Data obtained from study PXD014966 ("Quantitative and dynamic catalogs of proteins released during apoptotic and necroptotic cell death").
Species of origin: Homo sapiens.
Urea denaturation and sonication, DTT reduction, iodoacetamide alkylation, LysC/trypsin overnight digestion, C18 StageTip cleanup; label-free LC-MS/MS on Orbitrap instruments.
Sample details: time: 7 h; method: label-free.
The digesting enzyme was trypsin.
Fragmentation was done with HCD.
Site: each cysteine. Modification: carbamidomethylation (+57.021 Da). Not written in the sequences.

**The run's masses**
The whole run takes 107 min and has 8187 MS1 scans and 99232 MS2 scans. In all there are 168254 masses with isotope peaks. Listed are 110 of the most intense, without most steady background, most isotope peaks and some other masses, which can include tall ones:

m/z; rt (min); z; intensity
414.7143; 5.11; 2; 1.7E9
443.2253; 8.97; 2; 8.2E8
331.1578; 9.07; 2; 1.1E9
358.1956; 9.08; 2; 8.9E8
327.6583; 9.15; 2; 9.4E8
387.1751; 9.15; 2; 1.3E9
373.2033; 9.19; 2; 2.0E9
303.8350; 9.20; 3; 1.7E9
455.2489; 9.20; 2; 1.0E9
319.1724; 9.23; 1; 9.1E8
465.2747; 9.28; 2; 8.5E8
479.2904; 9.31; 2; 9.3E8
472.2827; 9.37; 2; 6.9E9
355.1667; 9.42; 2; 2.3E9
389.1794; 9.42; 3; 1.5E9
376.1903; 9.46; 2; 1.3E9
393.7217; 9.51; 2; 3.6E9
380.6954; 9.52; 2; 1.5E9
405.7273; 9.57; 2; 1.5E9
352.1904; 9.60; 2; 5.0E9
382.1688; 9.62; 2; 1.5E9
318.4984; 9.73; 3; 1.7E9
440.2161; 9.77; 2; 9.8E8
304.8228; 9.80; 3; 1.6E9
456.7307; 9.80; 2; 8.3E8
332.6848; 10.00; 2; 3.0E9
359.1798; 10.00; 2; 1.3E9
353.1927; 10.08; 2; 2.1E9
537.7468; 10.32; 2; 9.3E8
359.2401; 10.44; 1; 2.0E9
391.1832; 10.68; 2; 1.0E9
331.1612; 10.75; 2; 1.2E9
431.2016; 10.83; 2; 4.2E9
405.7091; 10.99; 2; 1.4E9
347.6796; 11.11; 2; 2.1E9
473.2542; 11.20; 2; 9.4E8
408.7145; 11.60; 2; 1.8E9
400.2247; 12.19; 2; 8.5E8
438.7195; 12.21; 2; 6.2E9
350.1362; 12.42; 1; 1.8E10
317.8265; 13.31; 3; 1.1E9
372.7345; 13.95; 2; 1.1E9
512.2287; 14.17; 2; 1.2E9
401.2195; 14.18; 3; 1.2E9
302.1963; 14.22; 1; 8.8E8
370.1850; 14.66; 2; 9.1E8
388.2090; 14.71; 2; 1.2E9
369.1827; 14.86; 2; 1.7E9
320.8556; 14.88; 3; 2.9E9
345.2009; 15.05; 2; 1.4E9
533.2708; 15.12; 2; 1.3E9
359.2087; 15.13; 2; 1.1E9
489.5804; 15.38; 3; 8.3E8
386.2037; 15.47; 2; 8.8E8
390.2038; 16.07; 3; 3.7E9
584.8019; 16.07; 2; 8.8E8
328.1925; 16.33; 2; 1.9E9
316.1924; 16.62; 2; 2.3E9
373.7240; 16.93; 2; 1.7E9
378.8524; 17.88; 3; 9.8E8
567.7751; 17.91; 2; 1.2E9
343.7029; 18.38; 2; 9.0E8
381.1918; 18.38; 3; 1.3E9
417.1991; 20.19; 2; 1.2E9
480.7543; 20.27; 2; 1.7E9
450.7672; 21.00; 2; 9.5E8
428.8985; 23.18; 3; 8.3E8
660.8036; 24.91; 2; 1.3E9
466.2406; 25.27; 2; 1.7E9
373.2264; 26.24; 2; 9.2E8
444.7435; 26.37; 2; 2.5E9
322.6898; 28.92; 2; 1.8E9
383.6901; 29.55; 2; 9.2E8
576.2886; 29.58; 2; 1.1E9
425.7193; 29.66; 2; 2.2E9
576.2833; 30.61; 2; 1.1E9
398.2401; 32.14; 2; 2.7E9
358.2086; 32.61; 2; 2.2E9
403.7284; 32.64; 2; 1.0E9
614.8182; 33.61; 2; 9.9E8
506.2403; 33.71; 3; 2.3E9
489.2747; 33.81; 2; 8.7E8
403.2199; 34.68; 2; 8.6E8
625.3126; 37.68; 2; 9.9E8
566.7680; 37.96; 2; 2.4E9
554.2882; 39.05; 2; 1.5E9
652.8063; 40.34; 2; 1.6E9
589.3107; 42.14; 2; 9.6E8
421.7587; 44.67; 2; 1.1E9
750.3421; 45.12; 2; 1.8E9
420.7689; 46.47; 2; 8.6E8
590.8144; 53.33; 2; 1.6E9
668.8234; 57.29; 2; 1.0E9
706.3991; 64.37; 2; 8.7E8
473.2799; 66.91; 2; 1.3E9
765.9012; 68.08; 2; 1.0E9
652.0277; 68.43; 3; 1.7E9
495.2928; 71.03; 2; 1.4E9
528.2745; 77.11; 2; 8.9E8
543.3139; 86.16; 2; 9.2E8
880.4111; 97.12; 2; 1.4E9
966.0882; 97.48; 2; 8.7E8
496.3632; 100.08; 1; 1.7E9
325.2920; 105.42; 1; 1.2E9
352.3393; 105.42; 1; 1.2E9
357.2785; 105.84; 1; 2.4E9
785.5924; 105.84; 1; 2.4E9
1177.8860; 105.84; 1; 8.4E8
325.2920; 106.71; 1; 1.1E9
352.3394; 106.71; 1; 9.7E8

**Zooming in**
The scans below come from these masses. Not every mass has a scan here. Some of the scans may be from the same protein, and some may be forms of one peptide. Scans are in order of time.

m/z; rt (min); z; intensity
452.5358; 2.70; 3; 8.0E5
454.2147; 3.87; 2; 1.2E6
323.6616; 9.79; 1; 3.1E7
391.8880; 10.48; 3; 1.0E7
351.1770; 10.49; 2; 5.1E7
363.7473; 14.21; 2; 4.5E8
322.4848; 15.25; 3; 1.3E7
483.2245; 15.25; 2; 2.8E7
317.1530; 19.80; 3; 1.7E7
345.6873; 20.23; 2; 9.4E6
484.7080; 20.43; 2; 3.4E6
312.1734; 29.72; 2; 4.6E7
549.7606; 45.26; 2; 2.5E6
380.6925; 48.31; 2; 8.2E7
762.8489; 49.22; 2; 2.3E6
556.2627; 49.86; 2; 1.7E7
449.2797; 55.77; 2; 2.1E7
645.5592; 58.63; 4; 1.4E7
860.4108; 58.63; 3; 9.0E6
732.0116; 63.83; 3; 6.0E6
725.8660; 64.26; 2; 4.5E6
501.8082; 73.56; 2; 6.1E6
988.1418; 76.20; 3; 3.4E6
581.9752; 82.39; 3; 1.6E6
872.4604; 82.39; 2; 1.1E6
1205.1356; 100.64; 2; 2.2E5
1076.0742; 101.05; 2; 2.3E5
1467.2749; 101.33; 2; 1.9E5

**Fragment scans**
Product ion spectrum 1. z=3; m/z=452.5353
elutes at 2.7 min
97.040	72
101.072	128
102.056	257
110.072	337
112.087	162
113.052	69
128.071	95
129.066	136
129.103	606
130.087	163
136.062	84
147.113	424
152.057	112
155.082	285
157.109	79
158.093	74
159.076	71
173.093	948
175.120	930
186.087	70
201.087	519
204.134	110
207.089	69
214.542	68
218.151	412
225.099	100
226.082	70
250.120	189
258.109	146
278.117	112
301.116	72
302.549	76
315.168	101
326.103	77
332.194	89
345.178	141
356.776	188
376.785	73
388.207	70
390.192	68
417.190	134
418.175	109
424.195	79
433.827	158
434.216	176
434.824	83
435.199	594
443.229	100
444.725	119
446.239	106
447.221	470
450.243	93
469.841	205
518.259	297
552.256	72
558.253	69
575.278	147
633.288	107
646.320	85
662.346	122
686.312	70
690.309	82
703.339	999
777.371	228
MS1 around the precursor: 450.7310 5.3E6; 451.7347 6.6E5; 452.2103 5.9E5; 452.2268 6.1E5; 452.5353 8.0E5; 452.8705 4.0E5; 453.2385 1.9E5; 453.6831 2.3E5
Labelled peaks: y1 +K = 147.113; y2 +A = 218.151; y5 +GGD = 447.221; y6 +A = 518.259; y7 +D = 633.288; y8 +G = 690.309; b2 +AS = 159.076; b4 +HQ = 424.195; b5 +Q = 552.256; y1-H2O = 129.103; y1-NH3 = 130.087; y3-H2O = 315.168; AGG internal = 186.087; GDAG internal = 301.116; imm Q = 101.072; imm H = 110.072
Proposed sequence: ASHQQNGDAGGDAK (99%)

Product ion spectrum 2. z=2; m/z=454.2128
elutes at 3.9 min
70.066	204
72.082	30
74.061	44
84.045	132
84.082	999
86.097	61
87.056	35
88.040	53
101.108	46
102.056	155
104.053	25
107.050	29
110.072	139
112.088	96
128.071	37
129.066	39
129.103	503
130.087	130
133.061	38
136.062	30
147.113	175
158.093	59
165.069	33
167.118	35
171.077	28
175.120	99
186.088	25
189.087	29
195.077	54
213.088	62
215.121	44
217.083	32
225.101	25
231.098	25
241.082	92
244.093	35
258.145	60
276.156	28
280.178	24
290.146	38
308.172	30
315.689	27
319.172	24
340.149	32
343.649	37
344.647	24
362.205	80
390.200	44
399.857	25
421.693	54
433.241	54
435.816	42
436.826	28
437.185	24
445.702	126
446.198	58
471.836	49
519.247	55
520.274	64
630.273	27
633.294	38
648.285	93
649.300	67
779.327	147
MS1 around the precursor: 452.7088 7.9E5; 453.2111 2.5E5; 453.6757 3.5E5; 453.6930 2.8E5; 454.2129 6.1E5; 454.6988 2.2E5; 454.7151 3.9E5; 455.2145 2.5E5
Labelled peaks: y1 +K = 147.113; y2 +E = 276.156; y3 +N = 390.200; y4 +E = 519.247; y5 +E = 648.285; y6 +M = 779.327; y1-H2O = 129.103; y1-NH3 = 130.087; y2-H2O = 258.145; y5-H2O = 630.273; a1 = 101.108; precursor-NH3++ = 445.702; imm E-H2O = 84.045; imm K-NH3 = 84.082; imm N = 87.056; imm E = 102.056; imm M = 104.053
Proposed sequence: KMEENEK (99%)

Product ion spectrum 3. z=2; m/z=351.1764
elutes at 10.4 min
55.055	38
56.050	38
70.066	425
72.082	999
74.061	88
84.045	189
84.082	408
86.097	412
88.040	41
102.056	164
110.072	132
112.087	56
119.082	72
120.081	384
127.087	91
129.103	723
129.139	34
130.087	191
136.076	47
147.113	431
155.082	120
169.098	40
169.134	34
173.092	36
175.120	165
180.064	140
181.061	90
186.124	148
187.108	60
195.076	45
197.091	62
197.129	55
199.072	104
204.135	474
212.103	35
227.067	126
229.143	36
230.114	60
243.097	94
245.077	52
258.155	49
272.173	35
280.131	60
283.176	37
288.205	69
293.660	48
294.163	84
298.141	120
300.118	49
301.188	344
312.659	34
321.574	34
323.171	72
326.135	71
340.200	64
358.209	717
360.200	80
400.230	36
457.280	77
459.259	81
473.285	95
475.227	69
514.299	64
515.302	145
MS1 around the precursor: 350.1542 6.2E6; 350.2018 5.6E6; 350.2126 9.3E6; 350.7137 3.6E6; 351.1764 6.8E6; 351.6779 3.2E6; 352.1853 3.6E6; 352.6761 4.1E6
Labelled peaks: y1 +K = 147.113; y2 +G = 204.135; y3 +P = 301.188; y4 +G = 358.209; y5 +V = 457.280; y5++ = 229.143; b2 +ED = 245.077; y1-H2O = 129.103; y1-NH3 = 130.087; y2-H2O = 186.124; y2-NH3 = 187.108; y3-H2O = 283.176; y4-H2O = 340.200; b2-H2O = 227.067; b3-H2O = 326.135; a1 = 102.056; GP-CO internal = 127.087; GP internal = 155.082; GPG internal = 212.103; imm P = 70.066; imm V = 72.082; imm E-H2O = 84.045; imm K-NH3 = 84.082; imm D = 88.040
Proposed sequence: EDVGPGK (98%)

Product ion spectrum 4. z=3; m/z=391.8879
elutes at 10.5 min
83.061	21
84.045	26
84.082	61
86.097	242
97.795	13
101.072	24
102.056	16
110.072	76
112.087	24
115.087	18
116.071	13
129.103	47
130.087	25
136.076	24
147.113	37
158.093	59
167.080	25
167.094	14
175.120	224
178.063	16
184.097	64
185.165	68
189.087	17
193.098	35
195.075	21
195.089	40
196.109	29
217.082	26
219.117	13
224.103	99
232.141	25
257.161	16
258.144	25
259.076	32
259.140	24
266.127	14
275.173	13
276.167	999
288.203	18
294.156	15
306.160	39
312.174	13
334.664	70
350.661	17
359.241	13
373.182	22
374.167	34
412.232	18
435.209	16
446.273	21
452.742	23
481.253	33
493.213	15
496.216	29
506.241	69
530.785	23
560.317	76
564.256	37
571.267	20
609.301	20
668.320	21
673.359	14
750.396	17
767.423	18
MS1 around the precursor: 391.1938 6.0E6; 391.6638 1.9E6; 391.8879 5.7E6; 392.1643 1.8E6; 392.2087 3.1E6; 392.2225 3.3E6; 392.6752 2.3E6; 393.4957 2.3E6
Labelled peaks: y1 +K = 147.113; y2 +Q = 275.173; y3 +H = 412.232; y6 +QNL = 767.423; y7++ +H = 452.742; y8++ +G = 481.253; y9++ +V = 530.785; y1-H2O = 129.103; y1-NH3 = 130.087; y2-H2O = 257.161; y2-NH3 = 258.144; y6-NH3 = 750.396; a2 = 185.165; imm Q-NH3 = 84.045; imm K-NH3 = 84.082; imm L/I = 86.097; imm Q = 101.072; imm H = 110.072
Proposed sequence: LVGHQNLHQK (99%)

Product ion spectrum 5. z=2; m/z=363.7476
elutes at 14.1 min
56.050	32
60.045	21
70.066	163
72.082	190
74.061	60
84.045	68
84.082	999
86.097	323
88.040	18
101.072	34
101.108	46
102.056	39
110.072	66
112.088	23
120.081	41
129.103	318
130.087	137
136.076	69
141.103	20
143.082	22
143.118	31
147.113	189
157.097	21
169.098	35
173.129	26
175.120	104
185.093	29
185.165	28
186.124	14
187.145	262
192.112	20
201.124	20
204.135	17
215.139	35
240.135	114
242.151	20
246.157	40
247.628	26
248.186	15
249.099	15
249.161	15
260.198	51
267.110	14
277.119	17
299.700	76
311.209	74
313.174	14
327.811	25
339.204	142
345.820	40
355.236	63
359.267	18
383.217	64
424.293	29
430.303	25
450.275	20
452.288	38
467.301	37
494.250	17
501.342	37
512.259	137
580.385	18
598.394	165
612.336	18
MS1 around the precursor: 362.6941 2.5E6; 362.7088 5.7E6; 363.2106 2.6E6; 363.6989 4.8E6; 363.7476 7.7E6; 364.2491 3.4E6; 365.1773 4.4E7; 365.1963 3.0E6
Labelled peaks: y1 +K = 147.113; y2 +L = 260.198; y3 +V = 359.267; y4 +A = 430.303; y5 +A = 501.342; y6 +P = 598.394; y6++ = 299.700; b5 = 467.301; b6 +L = 580.385; y1-H2O = 129.103; y1-NH3 = 130.087; b5-NH3 = 450.275; a1 = 101.108; precursor-NH3++ = 355.236; PAA internal = 240.135; AAV internal = 242.151; PAAV internal = 339.204; PAAVL internal = 452.288; imm P = 70.066; imm V = 72.082; imm K-NH3 = 84.082; imm L/I = 86.097
Proposed sequence: KPAAVLK (99%)

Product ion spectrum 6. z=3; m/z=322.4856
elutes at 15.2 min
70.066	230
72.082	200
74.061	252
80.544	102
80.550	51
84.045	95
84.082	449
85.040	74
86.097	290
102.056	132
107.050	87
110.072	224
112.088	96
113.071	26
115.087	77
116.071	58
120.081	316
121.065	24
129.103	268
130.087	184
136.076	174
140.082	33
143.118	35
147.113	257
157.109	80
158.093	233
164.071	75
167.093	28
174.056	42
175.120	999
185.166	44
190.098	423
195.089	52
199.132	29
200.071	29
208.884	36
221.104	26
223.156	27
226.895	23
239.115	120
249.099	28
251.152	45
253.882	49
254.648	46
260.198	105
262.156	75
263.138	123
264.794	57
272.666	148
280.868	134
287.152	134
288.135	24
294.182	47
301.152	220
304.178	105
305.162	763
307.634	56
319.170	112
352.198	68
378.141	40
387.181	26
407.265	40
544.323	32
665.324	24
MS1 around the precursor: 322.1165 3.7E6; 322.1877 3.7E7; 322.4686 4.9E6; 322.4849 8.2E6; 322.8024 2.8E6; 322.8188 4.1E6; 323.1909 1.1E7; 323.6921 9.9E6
Labelled peaks: y1 +K = 147.113; y1++ = 74.061; y2 +L = 260.198; y3++ +H = 199.132; y1-H2O = 129.103; y1-NH3 = 130.087; y4-H2O++ = 254.648; y5-H2O++ = 319.170; precursor-CH4SO+++ = 301.152; imm E-H2O = 84.045; imm K-NH3 = 84.082; imm L/I = 86.097; imm E = 102.056; imm H = 110.072; imm Y = 136.076
Proposed sequence: M[Oxidation]YEEHLK (85%)

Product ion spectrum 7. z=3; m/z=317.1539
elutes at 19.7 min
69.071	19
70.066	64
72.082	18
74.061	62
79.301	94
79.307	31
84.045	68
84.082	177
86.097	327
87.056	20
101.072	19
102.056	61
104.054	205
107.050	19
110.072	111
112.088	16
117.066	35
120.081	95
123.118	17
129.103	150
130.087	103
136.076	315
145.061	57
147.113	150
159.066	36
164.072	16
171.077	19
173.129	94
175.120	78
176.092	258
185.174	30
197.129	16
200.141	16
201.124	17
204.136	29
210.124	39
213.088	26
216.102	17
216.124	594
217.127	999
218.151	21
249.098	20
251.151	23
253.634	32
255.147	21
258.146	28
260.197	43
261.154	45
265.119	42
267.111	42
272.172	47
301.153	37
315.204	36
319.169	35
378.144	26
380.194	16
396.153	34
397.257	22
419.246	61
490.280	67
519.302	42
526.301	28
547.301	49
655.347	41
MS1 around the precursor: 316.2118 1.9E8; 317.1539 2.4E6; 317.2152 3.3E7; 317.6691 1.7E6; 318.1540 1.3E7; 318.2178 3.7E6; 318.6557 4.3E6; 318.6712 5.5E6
Against scan 6, this peptide measures about 16.00 Da lighter. Shared peaks include that scan's y1, y1++ and y2.
Labelled peaks: y1 +K = 147.113; y1++ = 74.061; y2 +L = 260.197; y3 +H = 397.257; y4 +E = 526.301; y5 +E = 655.347; y1-H2O = 129.103; y1-NH3 = 130.087; y5-H2O++ = 319.169; a3 = 396.153; EHL internal = 380.194; imm E-H2O = 84.045; imm K-NH3 = 84.082; imm L/I = 86.097; imm E = 102.056; imm M = 104.054; imm H = 110.072; imm Y = 136.076
Proposed sequence: MYEEHLK (98%)

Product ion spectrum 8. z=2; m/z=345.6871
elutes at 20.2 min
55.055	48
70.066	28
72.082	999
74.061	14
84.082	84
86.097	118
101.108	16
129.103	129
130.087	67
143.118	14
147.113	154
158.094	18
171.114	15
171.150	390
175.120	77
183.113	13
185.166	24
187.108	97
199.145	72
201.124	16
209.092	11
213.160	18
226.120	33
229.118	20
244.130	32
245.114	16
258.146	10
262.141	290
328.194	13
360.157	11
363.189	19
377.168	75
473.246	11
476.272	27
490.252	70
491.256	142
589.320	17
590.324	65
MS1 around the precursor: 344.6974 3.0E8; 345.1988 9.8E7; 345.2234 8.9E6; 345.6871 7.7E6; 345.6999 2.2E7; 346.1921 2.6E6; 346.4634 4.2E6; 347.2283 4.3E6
Labelled peaks: no ion series assigned
Proposed sequence: no confident match

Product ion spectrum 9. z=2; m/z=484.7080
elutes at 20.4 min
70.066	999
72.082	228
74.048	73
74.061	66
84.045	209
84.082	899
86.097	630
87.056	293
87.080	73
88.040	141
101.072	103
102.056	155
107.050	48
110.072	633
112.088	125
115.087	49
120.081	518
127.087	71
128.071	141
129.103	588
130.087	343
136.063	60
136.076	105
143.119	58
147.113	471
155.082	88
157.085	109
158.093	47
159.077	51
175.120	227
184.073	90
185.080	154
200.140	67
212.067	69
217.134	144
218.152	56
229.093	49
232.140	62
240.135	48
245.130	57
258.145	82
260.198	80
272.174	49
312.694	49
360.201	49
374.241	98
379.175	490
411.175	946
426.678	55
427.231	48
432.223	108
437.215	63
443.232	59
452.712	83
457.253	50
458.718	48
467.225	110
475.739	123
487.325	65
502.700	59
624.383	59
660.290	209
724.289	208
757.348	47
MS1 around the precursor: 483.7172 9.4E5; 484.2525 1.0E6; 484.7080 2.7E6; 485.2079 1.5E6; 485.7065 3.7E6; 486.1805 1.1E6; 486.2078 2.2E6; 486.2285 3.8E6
Labelled peaks: y1 +R = 175.120; y2 +G = 232.140; y3 +Q = 360.201; y6 +GCM[Oxidation] = 724.289; y7++ +P = 411.175; b2 +FP = 245.130; y1-NH3 = 158.093; y6-CH4SO = 660.290; y7-CH4SO = 757.348; y7-CH4SO++ = 379.175; a2 = 217.134; precursor-CH4SO++ = 452.712; imm P = 70.066; imm Q-NH3 = 84.045; imm Q = 101.072; imm R-NH3 = 112.088; imm F = 120.081
Proposed sequence: FPGCM[Oxidation]QGR (99%)

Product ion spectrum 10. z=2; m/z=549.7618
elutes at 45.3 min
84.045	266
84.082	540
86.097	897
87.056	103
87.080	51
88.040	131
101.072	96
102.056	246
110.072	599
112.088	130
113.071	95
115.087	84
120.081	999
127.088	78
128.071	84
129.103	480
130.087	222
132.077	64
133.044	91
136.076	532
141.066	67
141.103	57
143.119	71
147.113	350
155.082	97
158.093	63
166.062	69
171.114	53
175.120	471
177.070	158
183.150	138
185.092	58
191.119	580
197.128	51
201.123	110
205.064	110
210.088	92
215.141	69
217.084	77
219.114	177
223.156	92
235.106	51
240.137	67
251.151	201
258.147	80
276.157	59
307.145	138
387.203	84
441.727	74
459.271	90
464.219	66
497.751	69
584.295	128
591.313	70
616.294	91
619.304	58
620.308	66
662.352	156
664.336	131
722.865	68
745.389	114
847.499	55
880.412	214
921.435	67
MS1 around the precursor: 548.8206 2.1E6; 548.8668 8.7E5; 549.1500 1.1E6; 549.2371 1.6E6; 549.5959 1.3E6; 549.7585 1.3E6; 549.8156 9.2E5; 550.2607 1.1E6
Labelled peaks: y1 +K = 147.113; y2 +E = 276.157; y4 +GM = 464.219; y6 +IS = 664.336; y8 +SE = 880.412; b2 +AF = 219.114; y1-H2O = 129.103; y1-NH3 = 130.087; y2-H2O = 258.147; a2 = 191.119; imm E-H2O = 84.045; imm K-NH3 = 84.082; imm L/I = 86.097; imm E = 102.056; imm F = 120.081
Proposed sequence: AFSEISGMEK (99%)

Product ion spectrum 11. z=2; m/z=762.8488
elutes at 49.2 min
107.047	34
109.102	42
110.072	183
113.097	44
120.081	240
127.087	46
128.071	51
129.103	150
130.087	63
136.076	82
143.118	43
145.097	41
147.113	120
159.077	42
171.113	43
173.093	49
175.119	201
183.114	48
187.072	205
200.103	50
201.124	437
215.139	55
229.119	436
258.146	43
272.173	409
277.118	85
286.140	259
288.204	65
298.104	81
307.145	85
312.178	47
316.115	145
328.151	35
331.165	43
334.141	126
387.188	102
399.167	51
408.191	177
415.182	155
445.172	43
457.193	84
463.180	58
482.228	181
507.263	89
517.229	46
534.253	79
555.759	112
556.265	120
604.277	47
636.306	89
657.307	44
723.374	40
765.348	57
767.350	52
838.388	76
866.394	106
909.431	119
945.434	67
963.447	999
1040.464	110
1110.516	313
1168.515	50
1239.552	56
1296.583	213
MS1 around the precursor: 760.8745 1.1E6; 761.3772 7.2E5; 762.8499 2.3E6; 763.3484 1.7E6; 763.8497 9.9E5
Labelled peaks: y1 +K = 147.113; y2 +C = 307.145; y3 +T = 408.191; y4 +V = 507.263; y5 +E = 636.306; y6 +E = 765.348; y7 +T = 866.394; y8 +P = 963.447; y8++ = 482.228; y9 +F = 1110.516; y9++ = 555.759; y10 +E = 1239.552; y11 +G = 1296.583; b2 +VE = 229.119; b3 +G = 286.140; b4 +E = 415.182; y1-H2O = 129.103; y1-NH3 = 130.087; y8-H2O = 945.434; a2 = 201.124; a3 = 258.146; a4 = 387.188; EG-CO internal = 159.077; EG internal = 187.072; EF internal = 277.118; EGE-H2O internal = 298.104; EGE internal = 316.115; PTE internal = 328.151; GEF internal = 334.141; PTEE internal = 457.193; EGEF internal = 463.180; PTEEV internal = 556.265; PTEEVT internal = 657.307; imm F = 120.081
Proposed sequence: VEGEFPTEEVTCK (99%)

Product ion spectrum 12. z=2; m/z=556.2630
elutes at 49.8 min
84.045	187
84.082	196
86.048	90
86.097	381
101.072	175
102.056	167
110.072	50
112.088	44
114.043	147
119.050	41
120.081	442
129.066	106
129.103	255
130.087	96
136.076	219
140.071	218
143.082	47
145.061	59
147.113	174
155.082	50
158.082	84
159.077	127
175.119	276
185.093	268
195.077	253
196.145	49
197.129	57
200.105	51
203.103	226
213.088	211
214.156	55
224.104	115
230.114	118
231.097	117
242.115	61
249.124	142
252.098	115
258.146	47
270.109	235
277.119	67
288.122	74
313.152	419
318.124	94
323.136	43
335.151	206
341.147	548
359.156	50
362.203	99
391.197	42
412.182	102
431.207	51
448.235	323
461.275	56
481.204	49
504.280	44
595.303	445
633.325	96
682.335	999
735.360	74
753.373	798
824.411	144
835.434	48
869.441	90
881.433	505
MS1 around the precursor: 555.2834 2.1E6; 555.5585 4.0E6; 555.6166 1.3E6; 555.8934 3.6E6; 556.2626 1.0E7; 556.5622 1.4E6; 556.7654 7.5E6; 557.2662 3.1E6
Labelled peaks: y1 +R = 175.119; y2 +C = 335.151; y3 +L = 448.235; y4 +F = 595.303; y5 +S = 682.335; y6 +A = 753.373; y7 +A = 824.411; y8 +G = 881.433; b2 +ET = 231.097; b3 +G = 288.122; b4 +A = 359.156; y2-NH3 = 318.124; y3-NH3 = 431.207; y6-H2O = 735.360; b2-H2O = 213.088; b3-H2O = 270.109; b4-H2O = 341.147; b5-H2O = 412.182; a1 = 102.056; a2 = 203.103; GA-CO internal = 101.072; GA internal = 129.066; AA internal = 143.082; TG internal = 159.077; GAA internal = 200.105; TGA internal = 230.114; imm E-H2O = 84.045; imm L/I = 86.097; imm R-NH3 = 112.088; imm F = 120.081
Proposed sequence: ETGAASFLCR (99%)

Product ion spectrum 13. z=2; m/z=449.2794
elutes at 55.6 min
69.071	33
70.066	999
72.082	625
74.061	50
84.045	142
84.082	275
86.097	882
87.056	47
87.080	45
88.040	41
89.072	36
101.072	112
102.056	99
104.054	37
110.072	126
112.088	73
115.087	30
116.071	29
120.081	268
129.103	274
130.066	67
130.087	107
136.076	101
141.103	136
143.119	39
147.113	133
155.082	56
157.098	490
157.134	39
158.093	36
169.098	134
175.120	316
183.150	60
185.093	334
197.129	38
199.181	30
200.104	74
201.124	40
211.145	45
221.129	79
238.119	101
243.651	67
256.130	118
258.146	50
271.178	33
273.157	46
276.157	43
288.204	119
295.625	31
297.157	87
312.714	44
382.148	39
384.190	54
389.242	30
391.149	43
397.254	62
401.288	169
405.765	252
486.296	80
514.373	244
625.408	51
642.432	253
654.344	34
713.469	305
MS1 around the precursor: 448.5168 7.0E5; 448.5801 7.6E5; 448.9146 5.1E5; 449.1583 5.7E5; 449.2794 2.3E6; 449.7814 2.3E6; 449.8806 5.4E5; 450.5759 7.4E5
Labelled peaks: y1 +R = 175.120; y2 +L = 288.204; y3 +L = 401.288; y4 +I = 514.373; y5 +Q = 642.432; y6 +A = 713.469; y7++ +P = 405.765; b2 +SP = 185.093; b3 +A = 256.130; b4 +Q = 384.190; y1-NH3 = 158.093; y2-NH3 = 271.178; y5-NH3 = 625.408; y7-NH3++ = 397.254; b3-H2O = 238.119; a2 = 157.098; PA-CO internal = 141.103; PA internal = 169.098; AQ internal = 200.104; PAQ internal = 297.157; imm P = 70.066; imm Q-NH3 = 84.045; imm L/I = 86.097; imm Q = 101.072; imm R-NH3 = 112.088
Proposed sequence: SPAQILLR (98%)

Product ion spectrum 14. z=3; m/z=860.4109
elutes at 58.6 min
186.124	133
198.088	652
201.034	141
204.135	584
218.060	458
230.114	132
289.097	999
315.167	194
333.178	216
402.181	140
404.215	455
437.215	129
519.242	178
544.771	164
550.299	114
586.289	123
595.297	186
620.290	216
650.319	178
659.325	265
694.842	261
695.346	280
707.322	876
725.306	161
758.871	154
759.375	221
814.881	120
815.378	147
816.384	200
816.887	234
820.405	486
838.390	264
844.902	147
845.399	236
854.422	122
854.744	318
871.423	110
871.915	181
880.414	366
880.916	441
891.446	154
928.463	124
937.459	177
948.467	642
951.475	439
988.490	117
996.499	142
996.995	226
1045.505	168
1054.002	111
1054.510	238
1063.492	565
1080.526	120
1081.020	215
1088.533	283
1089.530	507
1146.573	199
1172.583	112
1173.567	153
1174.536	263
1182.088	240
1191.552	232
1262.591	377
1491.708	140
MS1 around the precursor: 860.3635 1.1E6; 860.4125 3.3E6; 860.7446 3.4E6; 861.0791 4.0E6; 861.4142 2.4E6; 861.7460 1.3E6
Labelled peaks: y2 +GK = 204.135; y3 +E = 333.178; y4 +A = 404.215; y5 +D = 519.242; y6 +T = 620.290; y7 +S = 707.322; y8 +I = 820.405; y9 +A = 891.446; y10 +G = 948.467; y11 +D = 1063.492; y12 +Q = 1191.552; y13 +A = 1262.591; y15 +TQ = 1491.708; y16++ +H = 814.881; y17++ +L = 871.423; y19++ +HL = 996.499; y20++ +D = 1054.002; y21++ +A = 1089.530; b2 +GC = 218.060; b3 +A = 289.097; b4 +L = 402.181; b7 +ADH = 725.306; b8 +L = 838.390; b9 +L = 951.475; b10 +H = 1088.533; b10++ = 544.771; b11++ +T = 595.297; b12++ +Q = 659.325; b13++ +A = 694.842; b14++ +Q = 758.871; b15++ +D = 816.384; b16++ +G = 844.902; b17++ +A = 880.414; y2-H2O = 186.124; y3-H2O = 315.167; y20-NH3++ = 1045.505; y21-H2O++ = 1080.526; y21-NH3++ = 1081.020; y23-H2O++ = 1172.583; b11-H2O++ = 586.289; b12-H2O++ = 650.319; precursor-NH3+++ = 854.744; TQ internal = 230.114; LADH internal = 437.215; b13++ M+1 = 695.346; b14++ M+1 = 759.375; y16++ M+1 = 815.378; b15++ M+1 = 816.887; b16++ M+1 = 845.399; b17++ M+1 = 880.916; y19++ M+1 = 996.995; y20++ M+1 = 1054.510
Proposed sequence: GCALADHLLHTQAQDGAISTDAEGK (99%)

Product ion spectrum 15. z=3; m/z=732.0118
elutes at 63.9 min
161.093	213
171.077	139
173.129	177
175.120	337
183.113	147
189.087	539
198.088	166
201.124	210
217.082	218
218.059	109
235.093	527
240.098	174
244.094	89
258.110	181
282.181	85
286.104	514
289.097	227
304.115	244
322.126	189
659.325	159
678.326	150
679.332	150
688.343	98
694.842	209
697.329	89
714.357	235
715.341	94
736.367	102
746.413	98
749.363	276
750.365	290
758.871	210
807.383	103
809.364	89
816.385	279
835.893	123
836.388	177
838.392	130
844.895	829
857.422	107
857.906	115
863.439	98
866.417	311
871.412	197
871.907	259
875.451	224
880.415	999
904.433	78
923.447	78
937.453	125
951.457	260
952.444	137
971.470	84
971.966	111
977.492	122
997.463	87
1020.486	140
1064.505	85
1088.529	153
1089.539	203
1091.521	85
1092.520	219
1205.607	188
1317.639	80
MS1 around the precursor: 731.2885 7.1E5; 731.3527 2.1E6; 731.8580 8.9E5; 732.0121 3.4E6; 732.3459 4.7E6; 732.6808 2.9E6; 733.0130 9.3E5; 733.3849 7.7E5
Against scan 14, this peptide measures about 385.20 Da lighter. Recurring here: scan 14's b8, b10, b12++, b13++, b14++, b15++, b16++ and b17++. Moved by the same mass: that scan's y6 to 235.093 (y2 here), y7 to 322.126 (y3 here).
Labelled peaks: y2 +TD = 235.093; y3 +S = 322.126; b2 +GC = 218.059; b3 +A = 289.097; b8 = 838.392; b10 +LH = 1088.529; b12 +TQ = 1317.639; b12++ = 659.325; b13++ +A = 694.842; b14++ +Q = 758.871; b15++ +D = 816.385; b16++ +G = 844.895; b17++ +A = 880.415; y2-H2O = 217.082; y3-H2O = 304.115; b14-NH3++ = 750.365; b15-H2O++ = 807.383; b16-H2O++ = 835.893; b16-NH3++ = 836.388; b17-H2O++ = 871.412; b17-NH3++ = 871.907; b19-H2O++ = 971.470; b19-NH3++ = 971.966; ST-CO internal = 161.093; ST-H2O internal = 171.077; IS-CO internal = 173.129; IS-H2O internal = 183.113; ST internal = 189.087; IS internal = 201.124; QD internal = 244.094; b10 M+1 = 1089.539
Proposed sequence: GCALADHLLHTQAQDGAISTD (99%)

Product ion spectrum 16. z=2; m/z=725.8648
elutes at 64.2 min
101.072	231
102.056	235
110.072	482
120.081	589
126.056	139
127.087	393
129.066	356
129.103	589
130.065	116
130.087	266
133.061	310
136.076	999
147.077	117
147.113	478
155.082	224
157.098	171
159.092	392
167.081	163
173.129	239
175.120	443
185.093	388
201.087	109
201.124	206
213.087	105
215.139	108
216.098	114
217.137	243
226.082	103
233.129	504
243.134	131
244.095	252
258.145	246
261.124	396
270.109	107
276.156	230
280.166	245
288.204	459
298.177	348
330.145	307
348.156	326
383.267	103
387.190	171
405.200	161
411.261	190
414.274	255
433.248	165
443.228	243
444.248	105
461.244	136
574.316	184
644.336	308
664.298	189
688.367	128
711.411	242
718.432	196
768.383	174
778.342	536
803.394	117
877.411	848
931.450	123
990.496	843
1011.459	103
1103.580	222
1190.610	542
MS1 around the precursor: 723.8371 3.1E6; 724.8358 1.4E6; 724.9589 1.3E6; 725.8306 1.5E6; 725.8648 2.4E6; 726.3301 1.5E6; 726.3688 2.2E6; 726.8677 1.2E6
Labelled peaks: y1 +K = 147.113; y2 +E = 276.156; y3 +E = 405.200; y5 +CV = 664.298; y6 +N = 778.342; y7 +V = 877.411; y8 +I = 990.496; y9 +I = 1103.580; y10 +S = 1190.610; y11++ +P = 644.336; b2 +YP = 261.124; b3 +S = 348.156; b4 +I = 461.244; y1-H2O = 129.103; y1-NH3 = 130.087; y2-H2O = 258.145; y3-H2O = 387.190; b3-H2O = 330.145; b4-H2O = 443.228; a2 = 233.129; a4 = 433.248; PS-CO internal = 157.098; PS-H2O internal = 167.081; SI-CO internal = 173.129; PS internal = 185.093; SI internal = 201.124; PSI-H2O internal = 280.166; PSI internal = 298.177; PSII internal = 411.261; imm E = 102.056; imm Y = 136.076
Proposed sequence: YPSIIVNCVEEK (99%)

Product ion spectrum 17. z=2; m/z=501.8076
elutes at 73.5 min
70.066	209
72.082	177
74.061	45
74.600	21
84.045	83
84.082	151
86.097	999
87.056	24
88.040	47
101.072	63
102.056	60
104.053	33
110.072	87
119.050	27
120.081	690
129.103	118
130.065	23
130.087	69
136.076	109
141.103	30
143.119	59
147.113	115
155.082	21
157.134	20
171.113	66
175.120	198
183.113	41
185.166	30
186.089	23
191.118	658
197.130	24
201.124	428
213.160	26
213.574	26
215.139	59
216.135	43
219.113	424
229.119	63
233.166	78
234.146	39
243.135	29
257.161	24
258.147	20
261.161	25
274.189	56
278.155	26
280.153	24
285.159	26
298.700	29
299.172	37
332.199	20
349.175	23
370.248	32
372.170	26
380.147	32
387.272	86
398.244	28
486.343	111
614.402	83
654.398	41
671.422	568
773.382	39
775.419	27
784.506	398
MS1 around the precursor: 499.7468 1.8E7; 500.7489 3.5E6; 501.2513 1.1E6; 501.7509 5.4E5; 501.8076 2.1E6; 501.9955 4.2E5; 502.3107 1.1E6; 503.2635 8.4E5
Labelled peaks: y1 +R = 175.120; y2 +V = 274.189; y3 +L = 387.272; y4 +V = 486.343; y5 +Q = 614.402; y6 +G = 671.422; y7 +L = 784.506; b2 +AF = 219.113; b3 +L = 332.199; y2-NH3 = 257.161; y3-NH3 = 370.248; y6-NH3 = 654.398; a2 = 191.118; LG-CO internal = 143.119; LG internal = 171.113; VL-CO internal = 185.166; GQ internal = 186.089; VL internal = 213.160; FL-CO internal = 233.166; FL internal = 261.161; GQV internal = 285.159; LGQ internal = 299.172; LGQV internal = 398.244; imm V = 72.082; imm Q-NH3 = 84.045; imm L/I = 86.097; imm Q = 101.072; imm F = 120.081
Proposed sequence: AFLGQVLVR (99%)

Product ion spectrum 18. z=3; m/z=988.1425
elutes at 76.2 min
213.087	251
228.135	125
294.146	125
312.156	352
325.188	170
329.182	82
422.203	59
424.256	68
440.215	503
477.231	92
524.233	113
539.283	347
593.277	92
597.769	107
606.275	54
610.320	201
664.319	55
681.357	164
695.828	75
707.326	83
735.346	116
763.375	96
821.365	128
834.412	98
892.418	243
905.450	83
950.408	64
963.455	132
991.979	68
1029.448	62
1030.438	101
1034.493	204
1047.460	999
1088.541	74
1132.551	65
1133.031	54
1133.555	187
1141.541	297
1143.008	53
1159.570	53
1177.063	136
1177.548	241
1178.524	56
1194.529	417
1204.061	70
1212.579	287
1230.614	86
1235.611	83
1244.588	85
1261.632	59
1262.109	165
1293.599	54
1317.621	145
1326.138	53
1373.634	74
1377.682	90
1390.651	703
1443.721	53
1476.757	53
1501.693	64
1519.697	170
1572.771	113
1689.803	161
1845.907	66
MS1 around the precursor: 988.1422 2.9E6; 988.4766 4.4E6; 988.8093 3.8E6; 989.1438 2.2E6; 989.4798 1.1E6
Labelled peaks: y4 = 477.231; y5 +E = 606.275; y6 +T = 707.326; y7 +N = 821.365; y8 +E = 950.408; y9 +P = 1047.460; y9++ = 524.233; y10 +F = 1194.529; y10++ = 597.769; y11 +V = 1293.599; y12 +P = 1390.651; y12++ = 695.828; y13 +E = 1519.697; y15 +GI = 1689.803; y18++ +HGV = 991.979; y21++ +PSD = 1141.541; y22++ +A = 1177.063; y23++ +A = 1212.579; y24++ +V = 1262.109; y25++ +Q = 1326.138; b2 +DP = 213.087; b3 +V = 312.156; b4 +Q = 440.215; b5 +V = 539.283; b6 +A = 610.320; b7 +A = 681.357; b15 = 1443.721; b16 +E = 1572.771; y9-H2O = 1029.448; y9-NH3 = 1030.438; y12-NH3 = 1373.634; y13-H2O = 1501.693; y21-NH3++ = 1133.031; y23-NH3++ = 1204.061; y25-NH3++ = 1317.621; b3-H2O = 294.146; b4-H2O = 422.203; VQ internal = 228.135; PVQ internal = 325.188; PVQV internal = 424.256
Proposed sequence: DPVQVAAPSDHGVGIEPVFPENTENSEK (99%)

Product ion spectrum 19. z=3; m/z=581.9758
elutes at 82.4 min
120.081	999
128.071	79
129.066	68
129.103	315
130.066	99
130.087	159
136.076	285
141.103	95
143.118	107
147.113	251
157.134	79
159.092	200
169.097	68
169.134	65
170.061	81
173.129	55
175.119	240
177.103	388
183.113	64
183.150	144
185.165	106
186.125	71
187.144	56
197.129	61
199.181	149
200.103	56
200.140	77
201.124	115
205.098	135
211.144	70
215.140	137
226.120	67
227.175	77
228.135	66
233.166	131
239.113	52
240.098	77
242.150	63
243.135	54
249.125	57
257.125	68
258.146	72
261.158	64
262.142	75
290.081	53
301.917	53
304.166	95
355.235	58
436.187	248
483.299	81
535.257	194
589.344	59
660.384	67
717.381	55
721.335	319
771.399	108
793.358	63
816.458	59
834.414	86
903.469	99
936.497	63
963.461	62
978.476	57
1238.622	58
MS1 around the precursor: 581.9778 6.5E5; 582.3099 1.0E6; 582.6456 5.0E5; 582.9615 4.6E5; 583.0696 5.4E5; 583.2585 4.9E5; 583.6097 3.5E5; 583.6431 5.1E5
Labelled peaks: y1 +K = 147.113; y3 +CE = 436.187; y4 +V = 535.257; y5 +W = 721.335; y6 +I = 834.414; y7 +E = 963.461; b2 +LI = 227.175; b3 +Q = 355.235; y1-H2O = 129.103; y1-NH3 = 130.087; y2-H2O = 258.146; a2 = 199.181; imm W = 159.092
Proposed sequence: LIQQVAQEIWVCEK (99%)

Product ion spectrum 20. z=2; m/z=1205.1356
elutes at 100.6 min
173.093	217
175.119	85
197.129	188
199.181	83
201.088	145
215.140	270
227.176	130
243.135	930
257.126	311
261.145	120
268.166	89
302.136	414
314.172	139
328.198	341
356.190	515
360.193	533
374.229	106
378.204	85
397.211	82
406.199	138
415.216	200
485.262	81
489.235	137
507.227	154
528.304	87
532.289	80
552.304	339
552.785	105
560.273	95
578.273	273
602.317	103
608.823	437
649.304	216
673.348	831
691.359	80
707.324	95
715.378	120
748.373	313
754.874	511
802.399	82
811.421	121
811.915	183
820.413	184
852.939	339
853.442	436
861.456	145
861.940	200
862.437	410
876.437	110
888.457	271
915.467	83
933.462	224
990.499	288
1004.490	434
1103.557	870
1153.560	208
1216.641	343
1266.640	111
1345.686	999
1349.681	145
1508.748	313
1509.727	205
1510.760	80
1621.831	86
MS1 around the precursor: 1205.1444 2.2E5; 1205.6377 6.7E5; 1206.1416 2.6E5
Labelled peaks: y2 +EL = 261.145; y3 +L = 374.229; b5 = 356.190; b8 +PVY = 715.378; b11 +M[Oxidation]AA = 1004.490; b12 +V = 1103.557; b13 +L = 1216.641; b14 +E = 1345.686; b15 +Y = 1508.748; b16 +L = 1621.831; y2-H2O = 243.135; a5 = 328.198; GAGA internal = 257.126; APV internal = 268.166; TAE internal = 302.136; AEI internal = 314.172; PVY internal = 360.193; YLT internal = 378.204; LEY internal = 406.199; LTAE internal = 415.216; EILE internal = 485.262; PVYM[Oxidation] internal = 507.227; PVYM[Oxidation]AA internal = 649.304
Proposed sequence: VGAGAPVYM[Oxidation]AAVLEYLTAEILEL (99%)

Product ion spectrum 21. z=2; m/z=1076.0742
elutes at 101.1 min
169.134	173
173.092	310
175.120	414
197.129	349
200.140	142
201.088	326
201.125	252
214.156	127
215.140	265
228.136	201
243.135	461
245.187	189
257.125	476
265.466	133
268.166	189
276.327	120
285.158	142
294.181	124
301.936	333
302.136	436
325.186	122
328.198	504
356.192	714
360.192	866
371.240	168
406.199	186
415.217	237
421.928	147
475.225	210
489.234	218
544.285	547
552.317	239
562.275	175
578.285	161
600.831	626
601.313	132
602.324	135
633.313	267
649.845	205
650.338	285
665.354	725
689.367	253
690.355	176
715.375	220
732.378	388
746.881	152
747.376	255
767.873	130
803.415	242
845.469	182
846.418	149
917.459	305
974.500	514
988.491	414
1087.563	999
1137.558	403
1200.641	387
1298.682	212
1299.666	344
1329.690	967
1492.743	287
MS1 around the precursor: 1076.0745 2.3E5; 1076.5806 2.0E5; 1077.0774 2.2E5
Compared with scan 20, the neutral mass is about 258.12 Da lighter. The peaks in common include scan 20's b5 and b8. Shifted by that mass: that scan's b14 to 1087.563 (b12 here).
Labelled peaks: y2 +IL = 245.187; b3 +VGA = 228.136; b4 +G = 285.158; b5 +A = 356.192; b7 +PV = 552.317; b8 +Y = 715.375; b9 +M = 846.418; b10 +A = 917.459; b11 +A = 988.491; b12 +V = 1087.563; b13 +L = 1200.641; b14 +E = 1329.690; b15 +Y = 1492.743; a3 = 200.140; a5 = 328.198; GAGA internal = 257.125; APV internal = 268.166; TAE internal = 302.136; GAPV internal = 325.186; PVY internal = 360.192; LEY internal = 406.199; LTAE internal = 415.217
Proposed sequence: VGAGAPVYMAAVLEYLTAEIL (99%)

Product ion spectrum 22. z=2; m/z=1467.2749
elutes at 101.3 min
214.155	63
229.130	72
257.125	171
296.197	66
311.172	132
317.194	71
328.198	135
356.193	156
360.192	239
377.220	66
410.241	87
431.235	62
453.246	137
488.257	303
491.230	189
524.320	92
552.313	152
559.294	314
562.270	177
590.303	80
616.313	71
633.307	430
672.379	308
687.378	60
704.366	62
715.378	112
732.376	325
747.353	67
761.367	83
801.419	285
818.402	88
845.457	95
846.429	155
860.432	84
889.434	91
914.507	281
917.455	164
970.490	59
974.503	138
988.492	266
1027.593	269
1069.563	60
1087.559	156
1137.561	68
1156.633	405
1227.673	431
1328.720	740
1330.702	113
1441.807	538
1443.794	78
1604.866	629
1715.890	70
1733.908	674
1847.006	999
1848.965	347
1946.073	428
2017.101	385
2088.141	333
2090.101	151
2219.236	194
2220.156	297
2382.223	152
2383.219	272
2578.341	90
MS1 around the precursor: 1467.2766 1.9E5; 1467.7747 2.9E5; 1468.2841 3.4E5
Compared with scan 21, the neutral mass is about 782.40 Da heavier. The peaks in common include that scan's b5, b7, b8, b9, b10, b11 and b12. Moved by the same mass: scan 21's y2 to 1027.593 (y10 here).
Labelled peaks: y3 +AAR = 317.194; y4 +N = 431.235; y5 +G = 488.257; y6 +A = 559.294; y7 +L = 672.379; y8 +E = 801.419; y9 +L = 914.507; y10 +I = 1027.593; y11 +E = 1156.633; y12 +A = 1227.673; y13 +T = 1328.720; y14 +L = 1441.807; y15 +Y = 1604.866; y16 +E = 1733.908; y17 +L = 1847.006; y18 +V = 1946.073; y19 +A = 2017.101; y20 +A = 2088.141; y22 +YM = 2382.223; y24 +PV = 2578.341; b5 = 356.193; b6 +P = 453.246; b7 +V = 552.313; b8 +Y = 715.378; b9 +M = 846.429; b10 +A = 917.455; b11 +A = 988.492; b12 +V = 1087.559; y2-NH3 = 229.130; y16-H2O = 1715.890; b11-H2O = 970.490; b12-H2O = 1069.563; a5 = 328.198; a7 = 524.320; NAA internal = 257.125; PVY internal = 360.192; PVYM internal = 491.230; PVYMA internal = 562.270; PVYMAA internal = 633.307; y22 M+1 = 2383.219
Proposed sequence: VGAGAPVYMAAVLEYLTAEILELAGNAAR (99%)

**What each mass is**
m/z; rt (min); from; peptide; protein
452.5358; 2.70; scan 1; ASHQQNGDAGGDAK; RPUSD2
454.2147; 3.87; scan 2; KMEENEK; KIF5B
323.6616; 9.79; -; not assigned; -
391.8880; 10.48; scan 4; LVGHQNLHQK; KIF15
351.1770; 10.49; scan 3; EDVGPGK; AKR1A1
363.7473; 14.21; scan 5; KPAAVLK; XRN2
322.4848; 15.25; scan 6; M[Oxidation]YEEHLK; ERH
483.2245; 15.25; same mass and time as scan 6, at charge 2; M[Oxidation]YEEHLK; ERH
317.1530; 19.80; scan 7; MYEEHLK; ERH
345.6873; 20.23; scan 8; not assigned; -
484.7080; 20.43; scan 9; FPGCM[Oxidation]QGR; PCK2
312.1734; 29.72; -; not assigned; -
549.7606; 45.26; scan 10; AFSEISGMEK; KIF15
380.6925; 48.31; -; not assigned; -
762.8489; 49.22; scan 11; VEGEFPTEEVTCK; RPUSD2
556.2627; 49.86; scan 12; ETGAASFLCR; TPP2
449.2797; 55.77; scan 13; SPAQILLR; AKR1A1 (or a close relative)
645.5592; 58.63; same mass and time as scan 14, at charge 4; GCALADHLLHTQAQDGAISTDAEGK; TPP2
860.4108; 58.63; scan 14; GCALADHLLHTQAQDGAISTDAEGK; TPP2
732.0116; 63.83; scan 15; GCALADHLLHTQAQDGAISTD; TPP2
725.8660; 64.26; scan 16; YPSIIVNCVEEK; XRN2
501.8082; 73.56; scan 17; AFLGQVLVR; MPG
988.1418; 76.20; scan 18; DPVQVAAPSDHGVGIEPVFPENTENSEK; TPP2
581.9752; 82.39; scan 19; LIQQVAQEIWVCEK; ABCF2
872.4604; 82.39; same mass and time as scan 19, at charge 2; LIQQVAQEIWVCEK; ABCF2
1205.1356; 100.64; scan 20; VGAGAPVYM[Oxidation]AAVLEYLTAEILEL; H2AC18 (or a close relative)
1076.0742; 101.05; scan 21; VGAGAPVYMAAVLEYLTAEIL; H2AC18 (or a close relative)
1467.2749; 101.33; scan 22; VGAGAPVYMAAVLEYLTAEILELAGNAAR; H2AC18 (or a close relative)

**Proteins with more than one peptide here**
- Scans 1 and 11: 2 peptides of Pseudouridylate synthase RPUSD2 (RPUSD2, Q8IZ73). These scans cover residues 51-64 and 310-322 of its 545 residues.
- Scans 3 and 13: 2 peptides of Aldo-keto reductase family 1 member A1 (AKR1A1, P14550). These scans cover residues 62-68 and 244-251 of its 325 residues. 1 of the peptides could also come from a close relative.
- Scans 4 and 10: 2 peptides of Kinesin-like protein KIF15 (KIF15, Q9NS87). These scans cover residues 550-559 and 1343-1352 of its 1388 residues.
- Scans 5 and 16: 2 peptides of 5'-3' exoribonuclease 2 (XRN2, Q9H0D6). These scans cover residues 14-25 and 776-782 of its 950 residues.
- Scans 12, 14, 15 and 18: 4 peptides of Tripeptidyl-peptidase 2 (TPP2, P29144). These scans cover residues 20-29, 537-564 and 1128-1152 of its 1249 residues.
- Scans 20, 21 and 22: 3 peptides of Histone H2A type 2-A (H2AC18, Q6FI13). These scans cover residues 44-72 of its 130 residues. Each could also come from a close relative.